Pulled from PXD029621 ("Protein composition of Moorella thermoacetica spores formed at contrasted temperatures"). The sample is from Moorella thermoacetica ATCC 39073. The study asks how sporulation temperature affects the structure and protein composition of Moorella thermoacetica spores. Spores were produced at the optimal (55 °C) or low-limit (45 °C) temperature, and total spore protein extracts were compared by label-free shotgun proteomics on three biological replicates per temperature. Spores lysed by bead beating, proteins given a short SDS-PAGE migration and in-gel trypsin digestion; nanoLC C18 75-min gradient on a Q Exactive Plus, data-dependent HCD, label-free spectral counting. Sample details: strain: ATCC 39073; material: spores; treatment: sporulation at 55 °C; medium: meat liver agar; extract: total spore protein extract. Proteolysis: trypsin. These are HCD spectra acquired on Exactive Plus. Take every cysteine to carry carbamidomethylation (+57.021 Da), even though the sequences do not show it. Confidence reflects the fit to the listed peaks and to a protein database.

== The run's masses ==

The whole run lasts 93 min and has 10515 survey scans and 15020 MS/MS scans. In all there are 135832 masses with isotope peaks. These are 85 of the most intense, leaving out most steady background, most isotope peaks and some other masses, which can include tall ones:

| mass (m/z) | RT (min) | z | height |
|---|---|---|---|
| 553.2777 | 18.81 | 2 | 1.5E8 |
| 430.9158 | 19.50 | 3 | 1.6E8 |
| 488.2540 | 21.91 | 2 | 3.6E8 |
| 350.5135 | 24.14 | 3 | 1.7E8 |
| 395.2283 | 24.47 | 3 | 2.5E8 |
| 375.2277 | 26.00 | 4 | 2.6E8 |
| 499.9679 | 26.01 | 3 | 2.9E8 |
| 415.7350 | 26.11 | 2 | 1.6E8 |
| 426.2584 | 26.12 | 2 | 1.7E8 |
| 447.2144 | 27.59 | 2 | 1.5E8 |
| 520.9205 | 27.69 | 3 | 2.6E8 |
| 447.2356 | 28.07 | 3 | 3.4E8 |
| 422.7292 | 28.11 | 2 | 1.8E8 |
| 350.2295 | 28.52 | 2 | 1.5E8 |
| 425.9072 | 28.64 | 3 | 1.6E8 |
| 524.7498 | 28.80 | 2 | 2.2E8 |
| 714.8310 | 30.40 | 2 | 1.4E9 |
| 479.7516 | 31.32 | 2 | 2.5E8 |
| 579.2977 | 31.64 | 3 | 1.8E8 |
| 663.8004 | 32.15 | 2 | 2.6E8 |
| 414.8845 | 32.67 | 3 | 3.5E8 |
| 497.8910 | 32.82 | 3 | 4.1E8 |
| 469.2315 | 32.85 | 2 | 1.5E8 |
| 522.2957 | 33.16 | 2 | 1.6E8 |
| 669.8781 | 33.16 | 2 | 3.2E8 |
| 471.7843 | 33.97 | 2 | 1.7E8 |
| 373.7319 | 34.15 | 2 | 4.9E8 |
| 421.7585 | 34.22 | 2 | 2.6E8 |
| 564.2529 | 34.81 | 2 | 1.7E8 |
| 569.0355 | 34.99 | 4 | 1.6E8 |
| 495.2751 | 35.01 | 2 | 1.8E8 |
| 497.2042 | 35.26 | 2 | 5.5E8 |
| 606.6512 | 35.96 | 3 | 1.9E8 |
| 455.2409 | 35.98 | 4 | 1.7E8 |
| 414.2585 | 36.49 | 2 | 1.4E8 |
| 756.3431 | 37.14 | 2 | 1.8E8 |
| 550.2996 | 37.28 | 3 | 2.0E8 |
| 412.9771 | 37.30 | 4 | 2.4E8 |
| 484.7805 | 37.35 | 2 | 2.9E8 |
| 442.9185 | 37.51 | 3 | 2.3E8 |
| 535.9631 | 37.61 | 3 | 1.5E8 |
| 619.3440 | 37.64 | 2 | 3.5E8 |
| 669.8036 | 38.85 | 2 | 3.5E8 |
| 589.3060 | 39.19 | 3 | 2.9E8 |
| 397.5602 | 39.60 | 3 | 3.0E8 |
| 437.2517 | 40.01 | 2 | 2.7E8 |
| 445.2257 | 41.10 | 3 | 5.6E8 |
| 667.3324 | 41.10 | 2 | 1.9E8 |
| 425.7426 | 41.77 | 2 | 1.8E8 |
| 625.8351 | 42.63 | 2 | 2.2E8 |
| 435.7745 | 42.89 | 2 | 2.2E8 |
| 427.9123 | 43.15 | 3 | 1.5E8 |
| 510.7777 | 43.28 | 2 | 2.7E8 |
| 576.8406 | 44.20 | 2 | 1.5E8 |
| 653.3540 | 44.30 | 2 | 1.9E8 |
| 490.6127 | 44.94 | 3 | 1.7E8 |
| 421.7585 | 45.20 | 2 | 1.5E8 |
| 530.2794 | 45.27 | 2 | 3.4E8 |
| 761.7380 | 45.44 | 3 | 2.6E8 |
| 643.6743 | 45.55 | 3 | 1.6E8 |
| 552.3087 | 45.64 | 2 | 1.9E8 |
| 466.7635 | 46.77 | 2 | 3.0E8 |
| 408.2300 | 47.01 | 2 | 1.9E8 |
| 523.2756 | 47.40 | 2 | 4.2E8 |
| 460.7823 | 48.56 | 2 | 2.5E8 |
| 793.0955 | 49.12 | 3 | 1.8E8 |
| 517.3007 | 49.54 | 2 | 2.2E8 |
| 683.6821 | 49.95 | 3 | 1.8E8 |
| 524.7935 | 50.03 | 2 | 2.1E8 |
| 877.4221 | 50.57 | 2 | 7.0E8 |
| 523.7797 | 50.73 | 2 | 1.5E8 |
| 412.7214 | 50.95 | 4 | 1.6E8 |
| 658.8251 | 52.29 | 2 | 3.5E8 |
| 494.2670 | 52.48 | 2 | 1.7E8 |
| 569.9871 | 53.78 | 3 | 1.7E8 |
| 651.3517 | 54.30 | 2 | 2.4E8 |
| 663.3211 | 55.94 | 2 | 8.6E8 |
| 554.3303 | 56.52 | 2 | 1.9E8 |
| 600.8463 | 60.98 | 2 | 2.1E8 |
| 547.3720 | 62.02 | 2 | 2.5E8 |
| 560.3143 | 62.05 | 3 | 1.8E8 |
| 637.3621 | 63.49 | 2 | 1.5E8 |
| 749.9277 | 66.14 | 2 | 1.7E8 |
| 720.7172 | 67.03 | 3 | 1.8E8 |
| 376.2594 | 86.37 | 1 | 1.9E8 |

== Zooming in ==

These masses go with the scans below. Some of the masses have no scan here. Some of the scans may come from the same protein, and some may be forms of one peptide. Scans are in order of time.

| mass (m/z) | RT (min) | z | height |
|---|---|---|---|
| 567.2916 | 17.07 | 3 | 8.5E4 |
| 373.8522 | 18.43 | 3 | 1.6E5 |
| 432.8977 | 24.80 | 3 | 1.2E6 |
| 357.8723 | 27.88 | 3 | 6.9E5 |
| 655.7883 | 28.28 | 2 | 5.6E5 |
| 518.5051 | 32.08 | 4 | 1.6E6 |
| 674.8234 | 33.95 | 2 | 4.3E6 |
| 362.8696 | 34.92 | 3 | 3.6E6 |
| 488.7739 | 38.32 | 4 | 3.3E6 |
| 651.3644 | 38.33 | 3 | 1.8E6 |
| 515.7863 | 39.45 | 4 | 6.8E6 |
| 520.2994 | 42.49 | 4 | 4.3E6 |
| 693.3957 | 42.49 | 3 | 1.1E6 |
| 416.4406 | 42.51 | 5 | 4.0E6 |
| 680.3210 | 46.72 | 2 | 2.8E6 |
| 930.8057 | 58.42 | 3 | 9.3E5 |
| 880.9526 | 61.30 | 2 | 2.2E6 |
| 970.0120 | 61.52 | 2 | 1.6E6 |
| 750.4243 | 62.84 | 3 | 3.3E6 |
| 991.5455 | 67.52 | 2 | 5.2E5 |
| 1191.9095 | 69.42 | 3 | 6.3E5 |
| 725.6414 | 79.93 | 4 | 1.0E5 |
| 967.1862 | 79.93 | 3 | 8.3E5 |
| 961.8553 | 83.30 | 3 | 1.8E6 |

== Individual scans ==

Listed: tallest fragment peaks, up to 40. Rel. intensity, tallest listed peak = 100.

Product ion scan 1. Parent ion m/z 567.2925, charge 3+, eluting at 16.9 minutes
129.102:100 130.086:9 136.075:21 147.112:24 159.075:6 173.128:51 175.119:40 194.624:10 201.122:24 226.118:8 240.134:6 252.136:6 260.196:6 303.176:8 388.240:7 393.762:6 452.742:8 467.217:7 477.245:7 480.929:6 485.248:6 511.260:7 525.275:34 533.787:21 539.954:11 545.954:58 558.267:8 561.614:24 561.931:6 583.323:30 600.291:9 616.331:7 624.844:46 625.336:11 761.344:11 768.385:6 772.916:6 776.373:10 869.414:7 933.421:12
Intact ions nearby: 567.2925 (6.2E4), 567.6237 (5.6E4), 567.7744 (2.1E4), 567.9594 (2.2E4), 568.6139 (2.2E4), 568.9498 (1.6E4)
Peak assignments: 175.119 is y1, 388.240 is y3, 194.624 is y3^2+, 252.136 is y4^2+, 477.245 is y8^2+, 533.787 is y9^2+, 583.323 is y10^2+, 480.929 is y12^3+, 600.291 is y5-H2O, 525.275 is y9-NH3^2+, 545.954 is precursor-CH4SO^3+, 561.614 is precursor-NH3^3+
What it could be: {"SGDKM(ox)VIVVHDDGRR": "70%", "something else": "30%"}
From: Potassium/proton antiporter regulatory subunit, CPA2 family (Moth_2066, Q2RGS8), if the peptide is right

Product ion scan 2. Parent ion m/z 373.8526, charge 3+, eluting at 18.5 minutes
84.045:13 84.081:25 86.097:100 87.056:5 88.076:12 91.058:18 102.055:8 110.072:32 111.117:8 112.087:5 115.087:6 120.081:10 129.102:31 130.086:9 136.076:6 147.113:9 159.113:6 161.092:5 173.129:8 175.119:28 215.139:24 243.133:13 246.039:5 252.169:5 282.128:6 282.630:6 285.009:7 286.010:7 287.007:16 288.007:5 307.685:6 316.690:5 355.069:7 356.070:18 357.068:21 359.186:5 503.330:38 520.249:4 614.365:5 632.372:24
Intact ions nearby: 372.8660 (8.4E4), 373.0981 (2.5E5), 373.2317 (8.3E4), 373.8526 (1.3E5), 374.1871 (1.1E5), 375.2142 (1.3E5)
Peak assignments: 147.113 is y1, 359.186 is y7^2+, 129.102 is y1-H2O, 130.086 is y1-NH3, 161.092 is a2, 84.081 is immonium K-NH3, 110.072 is immonium H, 120.081 is immonium F
What it could be: {"TSVDHGTAFGK": "60%", "something else": "40%"}
From: 4-hydroxythreonine-4-phosphate dehydrogenase (Moth_0727, Q2RKJ4), if the peptide is right

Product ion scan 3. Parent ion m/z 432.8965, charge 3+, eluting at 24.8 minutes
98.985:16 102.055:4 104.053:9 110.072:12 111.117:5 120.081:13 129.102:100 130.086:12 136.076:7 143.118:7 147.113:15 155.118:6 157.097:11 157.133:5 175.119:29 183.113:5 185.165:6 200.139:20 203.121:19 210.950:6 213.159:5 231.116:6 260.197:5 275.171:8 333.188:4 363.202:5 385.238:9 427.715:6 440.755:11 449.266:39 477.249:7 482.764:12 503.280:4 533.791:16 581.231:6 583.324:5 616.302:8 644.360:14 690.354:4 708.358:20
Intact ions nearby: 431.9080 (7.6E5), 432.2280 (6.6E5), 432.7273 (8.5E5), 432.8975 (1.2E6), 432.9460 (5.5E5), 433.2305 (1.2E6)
Peak assignments: 175.119 is y1, 427.715 is y7^2+, 477.249 is y8^2+, 533.791 is y9^2+, 583.324 is y10^2+, 231.116 is b2, 203.121 is a2, 104.053 is immonium M, 110.072 is immonium H
What it could be: {"MVIVVHDDGRR": "90%"}
From: Potassium/proton antiporter regulatory subunit, CPA2 family (Moth_2066, Q2RGS8)

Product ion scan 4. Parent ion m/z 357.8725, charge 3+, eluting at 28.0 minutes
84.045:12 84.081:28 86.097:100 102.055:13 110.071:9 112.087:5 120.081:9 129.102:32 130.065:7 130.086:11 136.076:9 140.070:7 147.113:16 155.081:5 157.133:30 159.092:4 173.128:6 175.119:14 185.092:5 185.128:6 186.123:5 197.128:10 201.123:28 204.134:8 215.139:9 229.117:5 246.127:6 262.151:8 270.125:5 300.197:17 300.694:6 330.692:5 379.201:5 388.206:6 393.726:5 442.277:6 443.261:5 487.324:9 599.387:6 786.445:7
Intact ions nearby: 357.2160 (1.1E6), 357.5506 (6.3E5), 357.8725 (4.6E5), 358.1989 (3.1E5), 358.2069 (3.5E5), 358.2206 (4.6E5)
Peak assignments: 147.113 is y1, 599.387 is y6, 300.197 is y6^2+, 129.102 is y1-H2O, 130.086 is y1-NH3, 102.055 is a1, 84.045 is immonium E-H2O, 84.081 is immonium K-NH3, 86.097 is immonium L/I
What it could be: {"ETELPGIGKK": "40%", "something else": "60%"}
From: Potassium/proton antiporter regulatory subunit, CPA2 family (Moth_2066, Q2RGS8), if the peptide is right

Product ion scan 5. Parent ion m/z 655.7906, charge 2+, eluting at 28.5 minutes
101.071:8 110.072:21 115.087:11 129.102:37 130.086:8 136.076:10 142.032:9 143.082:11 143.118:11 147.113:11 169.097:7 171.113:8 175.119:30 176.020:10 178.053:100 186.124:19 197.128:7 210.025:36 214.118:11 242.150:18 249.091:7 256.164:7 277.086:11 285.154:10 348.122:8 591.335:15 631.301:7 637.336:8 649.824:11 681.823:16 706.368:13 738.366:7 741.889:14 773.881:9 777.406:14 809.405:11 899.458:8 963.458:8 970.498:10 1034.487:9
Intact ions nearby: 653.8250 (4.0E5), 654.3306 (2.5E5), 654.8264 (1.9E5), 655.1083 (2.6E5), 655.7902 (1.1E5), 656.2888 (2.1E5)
Peak assignments: 175.119 is y1, 963.458 is y8, 1034.487 is y9, 277.086 is b2, 348.122 is b3, 899.458 is y8-CH4SO, 970.498 is y9-CH4SO, 249.091 is a2
What it could be: {"M(ox)EAENDLM(ox)AVR": "90%"}
From: Lysine--tRNA ligase (lysS, A0A1D7X6V7, Neomoorella thermoacetica)

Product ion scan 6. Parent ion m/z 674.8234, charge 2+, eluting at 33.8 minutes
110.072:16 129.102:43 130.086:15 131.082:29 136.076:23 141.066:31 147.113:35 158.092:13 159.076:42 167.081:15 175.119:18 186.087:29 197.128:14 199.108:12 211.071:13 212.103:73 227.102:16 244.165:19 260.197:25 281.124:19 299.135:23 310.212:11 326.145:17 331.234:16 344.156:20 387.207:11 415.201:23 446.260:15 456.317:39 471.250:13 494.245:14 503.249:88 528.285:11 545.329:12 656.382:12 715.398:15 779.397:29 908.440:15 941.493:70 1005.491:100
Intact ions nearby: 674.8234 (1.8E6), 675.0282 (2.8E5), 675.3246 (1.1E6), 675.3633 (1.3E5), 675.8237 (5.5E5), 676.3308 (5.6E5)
Peak assignments: 147.113 is y1, 260.197 is y2, 331.234 is y3, 446.260 is y4, 545.329 is y5, 779.397 is y7, 908.440 is y8, 1005.491 is y9, 503.249 is y9^2+, 159.076 is b2, 344.156 is b4, 129.102 is y1-H2O, 130.086 is y1-NH3, 715.398 is y7-CH4SO, 941.493 is y9-CH4SO, 471.250 is y9-CH4SO^2+, 494.245 is y9-H2O^2+, 141.066 is b2-H2O, 212.103 is b3-H2O, 326.145 is b4-H2O, 131.082 is a2, 158.092 is internal AN-CO, 186.087 is internal AN, 199.108 is internal PE-CO, 227.102 is internal PE
What it could be: {"GTANPESM(ox)VDALK": "99%"}
From: 4-hydroxythreonine-4-phosphate dehydrogenase (Moth_0727, Q2RKJ4)

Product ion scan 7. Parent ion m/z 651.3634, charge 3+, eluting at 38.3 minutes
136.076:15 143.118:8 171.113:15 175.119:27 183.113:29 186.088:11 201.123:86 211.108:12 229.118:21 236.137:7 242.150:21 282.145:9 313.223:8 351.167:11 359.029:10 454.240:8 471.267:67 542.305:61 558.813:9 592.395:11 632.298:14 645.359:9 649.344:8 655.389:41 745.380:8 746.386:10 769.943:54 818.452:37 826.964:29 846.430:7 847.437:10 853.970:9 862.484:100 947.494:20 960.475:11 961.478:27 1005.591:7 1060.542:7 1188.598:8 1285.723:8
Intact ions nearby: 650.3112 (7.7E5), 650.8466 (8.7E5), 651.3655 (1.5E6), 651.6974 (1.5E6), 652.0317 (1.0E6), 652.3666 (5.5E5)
Peak assignments: 175.119 is y1, 471.267 is y4, 236.137 is y4^2+, 542.305 is y5, 655.389 is y6, 818.452 is y7, 947.494 is y8, 1285.723 is y11, 769.943 is y13^2+, 826.964 is y14^2+, 862.484 is y15^2+, 229.118 is b2, 1005.591 is b9, 649.344 is b11^2+, 853.970 is b15^2+, 454.240 is y4-NH3, 211.108 is b2-H2O, 282.145 is b3-H2O, 558.813 is b10-H2O^2+, 201.123 is a2, 645.359 is precursor-H2O^3+, 143.118 is internal VA-CO, 171.113 is internal VA, 186.088 is internal AN, 592.395 is internal PRPLK, 136.076 is immonium Y
What it could be: {"EVANPRPLKEYLAPQAR": "99%"}
From: Pyruvate ferredoxin oxidoreductase, beta subunit (Moth_1921, Q2RH68)

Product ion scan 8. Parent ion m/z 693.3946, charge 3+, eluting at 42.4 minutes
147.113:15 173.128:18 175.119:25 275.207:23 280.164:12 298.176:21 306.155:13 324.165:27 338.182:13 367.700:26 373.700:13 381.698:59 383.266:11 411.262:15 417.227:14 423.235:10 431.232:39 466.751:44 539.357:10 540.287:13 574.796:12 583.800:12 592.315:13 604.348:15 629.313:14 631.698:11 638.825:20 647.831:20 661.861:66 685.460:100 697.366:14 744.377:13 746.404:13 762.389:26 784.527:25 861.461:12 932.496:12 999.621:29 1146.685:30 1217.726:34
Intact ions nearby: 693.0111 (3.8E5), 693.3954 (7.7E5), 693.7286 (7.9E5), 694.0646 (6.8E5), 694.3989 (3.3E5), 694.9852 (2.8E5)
Peak assignments: 147.113 is y1, 275.207 is y2, 685.460 is y6, 784.527 is y7, 999.621 is y9, 1146.685 is y10, 1217.726 is y11, 324.165 is b3, 423.235 is b4, 762.389 is b7, 381.698 is b7^2+, 861.461 is b8, 431.232 is b8^2+, 932.496 is b9, 466.751 is b9^2+, 540.287 is b10^2+, 583.800 is b11^2+, 647.831 is b12^2+, 697.366 is b13^2+, 306.155 is b3-H2O, 744.377 is b7-H2O, 574.796 is b11-H2O^2+, 638.825 is b12-H2O^2+, 280.164 is internal PSL-H2O, 298.176 is internal PSL, 338.182 is internal HVT, 411.262 is internal PSLI, 539.357 is internal PSLIK
What it could be: {"VSHVTTHVAFSQVPSLIKK": "99%"}
From: 4-hydroxythreonine-4-phosphate dehydrogenase (Moth_0727, Q2RKJ4)

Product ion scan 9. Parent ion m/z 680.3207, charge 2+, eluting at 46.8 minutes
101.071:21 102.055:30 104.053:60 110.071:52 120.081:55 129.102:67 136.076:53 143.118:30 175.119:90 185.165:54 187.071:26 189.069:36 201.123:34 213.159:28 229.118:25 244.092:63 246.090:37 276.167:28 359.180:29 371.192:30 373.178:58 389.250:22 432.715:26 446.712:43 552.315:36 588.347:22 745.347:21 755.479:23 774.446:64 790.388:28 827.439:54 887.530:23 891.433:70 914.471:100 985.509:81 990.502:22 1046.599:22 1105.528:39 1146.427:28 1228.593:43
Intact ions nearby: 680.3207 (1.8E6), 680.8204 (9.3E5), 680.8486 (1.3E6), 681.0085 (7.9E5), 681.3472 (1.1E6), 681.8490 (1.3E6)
Peak assignments: 175.119 is y1, 276.167 is y2, 389.250 is y3, 552.315 is y4, 827.439 is y6, 914.471 is y7, 985.509 is y8, 1228.593 is y11, 189.069 is b2, 246.090 is b3, 187.071 is internal GE, 244.092 is internal GGE, 101.071 is immonium Q, 102.055 is immonium E, 104.053 is immonium M, 120.081 is immonium F, 136.076 is immonium Y
What it could be: {"MGGEASFQYITR": "99%"}
From: 4-hydroxythreonine-4-phosphate dehydrogenase (Moth_0727, Q2RKJ4)
Likely co-fragmented peptide: VGVDVTMDQLQR (2+, m/z 680.85): 371.192 is b4, 790.388 is y6, 891.433 is y7, 990.502 is y8, 1105.528 is y9

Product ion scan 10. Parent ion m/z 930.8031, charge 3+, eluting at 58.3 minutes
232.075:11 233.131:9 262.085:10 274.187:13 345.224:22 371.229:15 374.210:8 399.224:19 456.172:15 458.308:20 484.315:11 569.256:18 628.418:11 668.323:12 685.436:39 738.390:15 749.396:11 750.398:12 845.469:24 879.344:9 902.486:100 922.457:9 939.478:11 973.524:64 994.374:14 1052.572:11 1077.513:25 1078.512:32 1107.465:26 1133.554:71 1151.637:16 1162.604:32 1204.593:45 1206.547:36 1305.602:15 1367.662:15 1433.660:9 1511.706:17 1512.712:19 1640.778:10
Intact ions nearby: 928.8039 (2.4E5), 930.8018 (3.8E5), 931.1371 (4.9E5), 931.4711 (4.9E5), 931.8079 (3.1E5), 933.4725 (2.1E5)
Peak assignments: 274.187 is y2, 345.224 is y3, 458.308 is y4, 628.418 is y6, 685.436 is y7, 845.469 is y8, 902.486 is y9, 973.524 is y10, 1133.554 is y11, 1204.593 is y12, 1367.662 is y13, 1511.706 is y15, 371.229 is b3, 484.315 is b4, 939.478 is b8, 1052.572 is b9, 1151.637 is b10, 922.457 is b8-NH3, 232.075 is internal AC, 456.172 is internal PDNE, 569.256 is internal PDNEL, 668.323 is internal PDNELV, 1512.712 is y15 13C
What it could be: {"IKELPDNELVQGSYACAGCGGILAVR": "99%"}
From: Pyruvate ferredoxin oxidoreductase, beta subunit (Moth_1921, Q2RH68)

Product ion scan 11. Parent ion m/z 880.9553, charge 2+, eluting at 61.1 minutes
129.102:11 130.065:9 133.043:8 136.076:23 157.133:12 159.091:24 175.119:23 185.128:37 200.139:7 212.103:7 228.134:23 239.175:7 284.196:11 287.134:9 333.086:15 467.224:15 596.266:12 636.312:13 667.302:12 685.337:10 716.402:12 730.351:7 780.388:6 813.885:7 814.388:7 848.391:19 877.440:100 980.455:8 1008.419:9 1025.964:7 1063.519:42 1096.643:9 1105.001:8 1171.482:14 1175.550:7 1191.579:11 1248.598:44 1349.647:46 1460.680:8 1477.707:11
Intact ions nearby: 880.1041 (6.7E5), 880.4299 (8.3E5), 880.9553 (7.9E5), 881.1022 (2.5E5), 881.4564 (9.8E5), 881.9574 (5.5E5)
Peak assignments: 175.119 is y1, 467.224 is y3, 596.266 is y4, 667.302 is y5, 780.388 is y6, 877.440 is y7, 1063.519 is y8, 1191.579 is y9, 1248.598 is y10, 1349.647 is y11, 1477.707 is y12, 185.128 is b2, 284.196 is b3, 287.134 is y2-NH3, 1460.680 is y12-NH3, 730.351 is y12-H2O^2+, 157.133 is a2, 200.139 is internal VQ-CO, 228.134 is internal VQ, 136.076 is immonium Y, 159.091 is immonium W
What it could be: {"LAVQTGQWPLAEYER": "99%"}
From: Pyruvate ferredoxin oxidoreductase, beta subunit (Moth_1921, Q2RH68)

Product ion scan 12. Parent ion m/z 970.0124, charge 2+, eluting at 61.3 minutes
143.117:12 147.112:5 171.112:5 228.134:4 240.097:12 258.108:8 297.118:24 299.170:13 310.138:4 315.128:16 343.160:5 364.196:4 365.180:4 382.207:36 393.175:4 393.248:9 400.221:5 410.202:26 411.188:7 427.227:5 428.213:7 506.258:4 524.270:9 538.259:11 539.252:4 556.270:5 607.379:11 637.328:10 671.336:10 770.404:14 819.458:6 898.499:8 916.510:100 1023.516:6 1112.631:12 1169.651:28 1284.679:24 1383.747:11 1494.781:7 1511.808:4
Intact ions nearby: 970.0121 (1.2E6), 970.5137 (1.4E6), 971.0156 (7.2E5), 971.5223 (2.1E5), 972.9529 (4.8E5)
Peak assignments: 147.112 is y1, 393.248 is y3, 607.379 is y5, 819.458 is y7, 916.510 is y8, 1112.631 is y10, 1169.651 is y11, 1284.679 is y12, 1383.747 is y13, 1511.808 is y14, 258.108 is b2, 315.128 is b3, 428.213 is b4, 556.270 is b5, 1023.516 is b10, 898.499 is y8-H2O, 1494.781 is y14-NH3, 240.097 is b2-H2O, 297.118 is b3-H2O, 410.202 is b4-H2O, 411.188 is b4-NH3, 538.259 is b5-H2O, 637.328 is b6-H2O, 400.221 is a4, 143.117 is internal GI-CO, 171.112 is internal GI, 228.134 is internal QV, 299.170 is internal QGI, 310.138 is internal PPD, 343.160 is internal QVD, 427.227 is internal QGIQ, 506.258 is internal PVPPD, 524.270 is internal PPDTI, 671.336 is internal PPDTIF
What it could be: {"EQGIQVDGPVPPDTIFVK": "99%"}
From: 4-hydroxythreonine-4-phosphate dehydrogenase (Moth_0727, Q2RKJ4)

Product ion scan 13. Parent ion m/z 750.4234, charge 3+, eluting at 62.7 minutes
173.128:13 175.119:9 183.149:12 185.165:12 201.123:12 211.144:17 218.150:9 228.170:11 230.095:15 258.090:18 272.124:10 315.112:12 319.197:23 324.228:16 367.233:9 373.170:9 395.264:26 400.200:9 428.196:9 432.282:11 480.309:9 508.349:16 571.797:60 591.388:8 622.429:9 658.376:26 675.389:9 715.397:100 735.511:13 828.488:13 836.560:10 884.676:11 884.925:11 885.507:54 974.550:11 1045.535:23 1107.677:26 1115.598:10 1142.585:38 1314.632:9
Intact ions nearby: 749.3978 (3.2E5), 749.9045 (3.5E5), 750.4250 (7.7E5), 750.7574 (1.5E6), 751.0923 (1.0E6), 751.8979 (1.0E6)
Peak assignments: 218.150 is y2, 319.197 is y3, 432.282 is y4, 658.376 is y6, 715.397 is y7, 828.488 is y8, 885.507 is y9, 1045.535 is y10, 1142.585 is y11, 571.797 is y11^2+, 1314.632 is y13, 228.170 is b2, 622.429 is b6, 735.511 is b7, 836.560 is b8, 1107.677 is b11, 201.123 is y2-NH3, 211.144 is b2-NH3, 230.095 is internal PC-CO, 258.090 is internal PC, 272.124 is internal VGD, 315.112 is internal PCG, 324.228 is internal PLI, 373.170 is internal TVGD, 395.264 is internal PLIA, 428.196 is internal PCGI, 508.349 is internal PLIAI
What it could be: {"VKPLIAITVGDPCGIGPEITAK": "99%"}
From: 4-hydroxythreonine-4-phosphate dehydrogenase (Moth_0727, Q2RKJ4)

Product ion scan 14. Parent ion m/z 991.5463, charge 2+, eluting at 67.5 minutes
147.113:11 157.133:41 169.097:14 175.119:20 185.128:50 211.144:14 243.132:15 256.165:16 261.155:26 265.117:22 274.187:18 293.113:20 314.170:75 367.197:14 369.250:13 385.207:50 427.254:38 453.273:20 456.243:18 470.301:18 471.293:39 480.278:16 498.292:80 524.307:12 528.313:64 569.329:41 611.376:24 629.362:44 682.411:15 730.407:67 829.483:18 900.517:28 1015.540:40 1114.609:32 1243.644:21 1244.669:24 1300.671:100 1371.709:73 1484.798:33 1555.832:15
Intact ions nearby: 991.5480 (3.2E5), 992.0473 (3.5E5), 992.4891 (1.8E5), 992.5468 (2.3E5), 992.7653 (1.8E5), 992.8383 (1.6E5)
Peak assignments: 147.113 is y1, 261.155 is y2, 471.293 is y4, 528.313 is y5, 629.362 is y6, 730.407 is y7, 829.483 is y8, 900.517 is y9, 1015.540 is y10, 1114.609 is y11, 1243.644 is y12, 1300.671 is y13, 1371.709 is y14, 1484.798 is y15, 1555.832 is y16, 185.128 is b2, 314.170 is b3, 427.254 is b4, 498.292 is b5, 611.376 is b6, 682.411 is b7, 480.278 is b5-H2O, 157.133 is a2, 211.144 is internal PI, 243.132 is internal IE, 256.165 is internal ALA, 369.250 is internal LALA, 385.207 is internal VDAV
What it could be: {"AIELALAGEVDAVTTGPINK": "99%"}
From: 4-hydroxythreonine-4-phosphate dehydrogenase (Moth_0727, Q2RKJ4)

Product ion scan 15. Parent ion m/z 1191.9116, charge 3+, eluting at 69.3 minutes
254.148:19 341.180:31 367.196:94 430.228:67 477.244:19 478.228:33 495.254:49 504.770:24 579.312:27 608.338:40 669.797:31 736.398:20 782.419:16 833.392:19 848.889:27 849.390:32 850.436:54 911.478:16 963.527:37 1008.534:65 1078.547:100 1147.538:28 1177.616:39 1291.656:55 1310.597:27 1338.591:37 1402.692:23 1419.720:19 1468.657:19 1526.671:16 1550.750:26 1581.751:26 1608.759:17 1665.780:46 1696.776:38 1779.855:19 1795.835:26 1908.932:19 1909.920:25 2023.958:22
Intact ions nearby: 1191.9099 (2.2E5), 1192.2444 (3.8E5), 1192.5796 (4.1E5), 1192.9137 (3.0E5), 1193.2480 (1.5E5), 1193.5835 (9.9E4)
Peak assignments: 367.196 is y3, 495.254 is y4, 608.338 is y5, 736.398 is y6, 850.436 is y7, 963.527 is y8, 1078.547 is y9, 1177.616 is y10, 1291.656 is y11, 1419.720 is y12, 1550.750 is y13, 1665.780 is y14, 833.392 is y14^2+, 1147.538 is b11, 1310.597 is b12, 1468.657 is b14, 1581.751 is b15, 1696.776 is b16, 848.889 is b16^2+, 1795.835 is b17, 1908.932 is b18, 2023.958 is b19, 477.244 is y4-H2O, 478.228 is y4-NH3, 1402.692 is y12-NH3, 254.148 is b3-H2O, 341.180 is b4-H2O, 849.390 is b16^2+ 13C, 1909.920 is b18 13C
What it could be: {"AVTSPGEGRYEYGTIDVLDMQNVDLNQLQYGK": "99%"}
From: 4-hydroxythreonine-4-phosphate dehydrogenase (Moth_0727, Q2RKJ4)

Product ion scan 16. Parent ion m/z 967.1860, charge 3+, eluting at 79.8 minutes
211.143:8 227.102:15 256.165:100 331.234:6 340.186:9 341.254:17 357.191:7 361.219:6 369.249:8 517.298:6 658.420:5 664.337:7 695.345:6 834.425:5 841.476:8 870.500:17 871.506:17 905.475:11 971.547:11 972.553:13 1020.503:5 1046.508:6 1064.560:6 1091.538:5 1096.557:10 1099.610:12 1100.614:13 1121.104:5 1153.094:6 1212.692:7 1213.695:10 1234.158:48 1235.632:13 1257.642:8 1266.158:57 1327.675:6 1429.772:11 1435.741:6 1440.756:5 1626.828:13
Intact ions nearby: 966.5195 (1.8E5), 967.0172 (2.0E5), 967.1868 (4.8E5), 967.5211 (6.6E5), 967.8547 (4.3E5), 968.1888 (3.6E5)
Peak assignments: 331.234 is y3, 517.298 is y5, 664.337 is y6, 905.475 is y9, 1020.503 is y10, 1091.538 is y11, 1096.557 is y20^2+, 1153.094 is y21^2+, 1266.158 is y23^2+, 256.165 is b3, 369.249 is b4, 841.476 is y9-CH4SO, 1257.642 is y13-H2O, 1064.560 is y20-CH4SO^2+, 1121.104 is y21-CH4SO^2+, 1234.158 is y23-CH4SO^2+, 341.254 is a4, 211.143 is internal IP, 227.102 is internal PE, 340.186 is internal IPE
What it could be: {"ALAIPEIYNLCRPLAIADAGLM(ox)GEAIK": "90%"}
From: 4-hydroxythreonine-4-phosphate dehydrogenase (Moth_0727, Q2RKJ4)

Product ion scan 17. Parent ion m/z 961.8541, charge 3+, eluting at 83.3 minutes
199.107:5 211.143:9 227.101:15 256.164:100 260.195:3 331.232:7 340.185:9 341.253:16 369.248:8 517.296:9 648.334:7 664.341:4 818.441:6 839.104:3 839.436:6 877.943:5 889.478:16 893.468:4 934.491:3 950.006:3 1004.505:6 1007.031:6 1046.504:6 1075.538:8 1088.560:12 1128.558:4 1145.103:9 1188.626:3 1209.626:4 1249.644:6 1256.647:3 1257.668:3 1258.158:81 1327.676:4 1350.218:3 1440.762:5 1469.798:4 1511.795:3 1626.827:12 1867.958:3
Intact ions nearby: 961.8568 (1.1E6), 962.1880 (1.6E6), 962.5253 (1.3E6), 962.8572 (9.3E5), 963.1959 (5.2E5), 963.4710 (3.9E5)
Relative to scan 16, this peptide measures about 16.00 Da lighter. Recurring here: scan 16's b3, b4, y3 and y5. Shifted by that mass, divided by the ion's charge: scan 16's y6 to 648.334, y9 to 889.478, y10 to 1004.505, y11 to 1075.538, y20^2+ to 1088.560.
Peak assignments: 260.195 is y2, 331.232 is y3, 517.296 is y5, 648.334 is y6, 818.441 is y8, 889.478 is y9, 1004.505 is y10, 1075.538 is y11, 1188.626 is y12, 1469.798 is y15, 893.468 is y17^2+, 950.006 is y18^2+, 1007.031 is y19^2+, 1088.560 is y20^2+, 1145.103 is y21^2+, 1209.626 is y22^2+, 1258.158 is y23^2+, 1350.218 is y25^2+, 256.164 is b3, 369.248 is b4, 1511.795 is b13, 1249.644 is y23-NH3^2+, 341.253 is a4, 199.107 is internal PE-CO, 211.143 is internal IP, 227.101 is internal PE, 340.185 is internal IPE
What it could be: {"ALAIPEIYNLCRPLAIADAGLMGEAIK": "99%"}
From: 4-hydroxythreonine-4-phosphate dehydrogenase (Moth_0727, Q2RKJ4)

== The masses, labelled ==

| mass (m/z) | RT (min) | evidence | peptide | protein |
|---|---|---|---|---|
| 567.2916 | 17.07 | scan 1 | SGDKM(ox)VIVVHDDGRR (uncertain) | Potassium/proton antiporter regulatory subunit, CPA2 family (Q2RGS8), if the peptide is right |
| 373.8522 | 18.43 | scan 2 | TSVDHGTAFGK (uncertain) | 4-hydroxythreonine-4-phosphate dehydrogenase (Q2RKJ4), if the peptide is right |
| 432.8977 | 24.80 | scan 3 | MVIVVHDDGRR | Potassium/proton antiporter regulatory subunit, CPA2 family (Q2RGS8) |
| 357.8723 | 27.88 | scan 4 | ETELPGIGKK (only a guess) | Potassium/proton antiporter regulatory subunit, CPA2 family (Q2RGS8), if the peptide is right |
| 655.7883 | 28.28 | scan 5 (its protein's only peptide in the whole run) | M(ox)EAENDLM(ox)AVR | lysS (rests on one peptide) |
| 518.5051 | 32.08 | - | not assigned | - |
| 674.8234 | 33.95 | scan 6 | GTANPESM(ox)VDALK | 4-hydroxythreonine-4-phosphate dehydrogenase (Q2RKJ4) |
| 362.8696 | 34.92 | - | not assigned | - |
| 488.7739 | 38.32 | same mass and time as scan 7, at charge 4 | EVANPRPLKEYLAPQAR | Pyruvate ferredoxin oxidoreductase, beta subunit (Q2RH68) |
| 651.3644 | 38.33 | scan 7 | EVANPRPLKEYLAPQAR | Pyruvate ferredoxin oxidoreductase, beta subunit (Q2RH68) |
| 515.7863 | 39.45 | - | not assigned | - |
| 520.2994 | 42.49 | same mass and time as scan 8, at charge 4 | VSHVTTHVAFSQVPSLIKK | 4-hydroxythreonine-4-phosphate dehydrogenase (Q2RKJ4) |
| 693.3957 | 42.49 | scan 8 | VSHVTTHVAFSQVPSLIKK | 4-hydroxythreonine-4-phosphate dehydrogenase (Q2RKJ4) |
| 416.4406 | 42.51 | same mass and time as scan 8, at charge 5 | VSHVTTHVAFSQVPSLIKK | 4-hydroxythreonine-4-phosphate dehydrogenase (Q2RKJ4) |
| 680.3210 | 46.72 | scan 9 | MGGEASFQYITR | 4-hydroxythreonine-4-phosphate dehydrogenase (Q2RKJ4) |
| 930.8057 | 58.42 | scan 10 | IKELPDNELVQGSYACAGCGGILAVR | Pyruvate ferredoxin oxidoreductase, beta subunit (Q2RH68) |
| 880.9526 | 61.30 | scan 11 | LAVQTGQWPLAEYER | Pyruvate ferredoxin oxidoreductase, beta subunit (Q2RH68) |
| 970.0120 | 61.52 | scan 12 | EQGIQVDGPVPPDTIFVK | 4-hydroxythreonine-4-phosphate dehydrogenase (Q2RKJ4) |
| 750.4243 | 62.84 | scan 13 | VKPLIAITVGDPCGIGPEITAK | 4-hydroxythreonine-4-phosphate dehydrogenase (Q2RKJ4) |
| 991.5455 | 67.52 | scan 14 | AIELALAGEVDAVTTGPINK | 4-hydroxythreonine-4-phosphate dehydrogenase (Q2RKJ4) |
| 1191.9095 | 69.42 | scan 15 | AVTSPGEGRYEYGTIDVLDMQNVDLNQLQYGK | 4-hydroxythreonine-4-phosphate dehydrogenase (Q2RKJ4) |
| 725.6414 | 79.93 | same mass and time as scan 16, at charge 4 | ALAIPEIYNLCRPLAIADAGLM(ox)GEAIK | 4-hydroxythreonine-4-phosphate dehydrogenase (Q2RKJ4) |
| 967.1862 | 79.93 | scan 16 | ALAIPEIYNLCRPLAIADAGLM(ox)GEAIK | 4-hydroxythreonine-4-phosphate dehydrogenase (Q2RKJ4) |
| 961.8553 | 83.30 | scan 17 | ALAIPEIYNLCRPLAIADAGLMGEAIK | 4-hydroxythreonine-4-phosphate dehydrogenase (Q2RKJ4) |

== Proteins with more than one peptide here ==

- Scans 6, 8, 9, 12, 13, 14, 15, 16 and 17: 8 peptides of 4-hydroxythreonine-4-phosphate dehydrogenase (Moth_0727, Q2RKJ4). These scans cover residues 2-50, 60-91, 95-126, 163-181, 237-254 and 320-332 of its 340 residues. Scan 2 may belong here too.
- Scans 7, 10 and 11: 3 peptides of Pyruvate ferredoxin oxidoreductase, beta subunit (Moth_1921, Q2RH68). These scans cover residues 4-29, 228-242 and 249-265 of its 273 residues.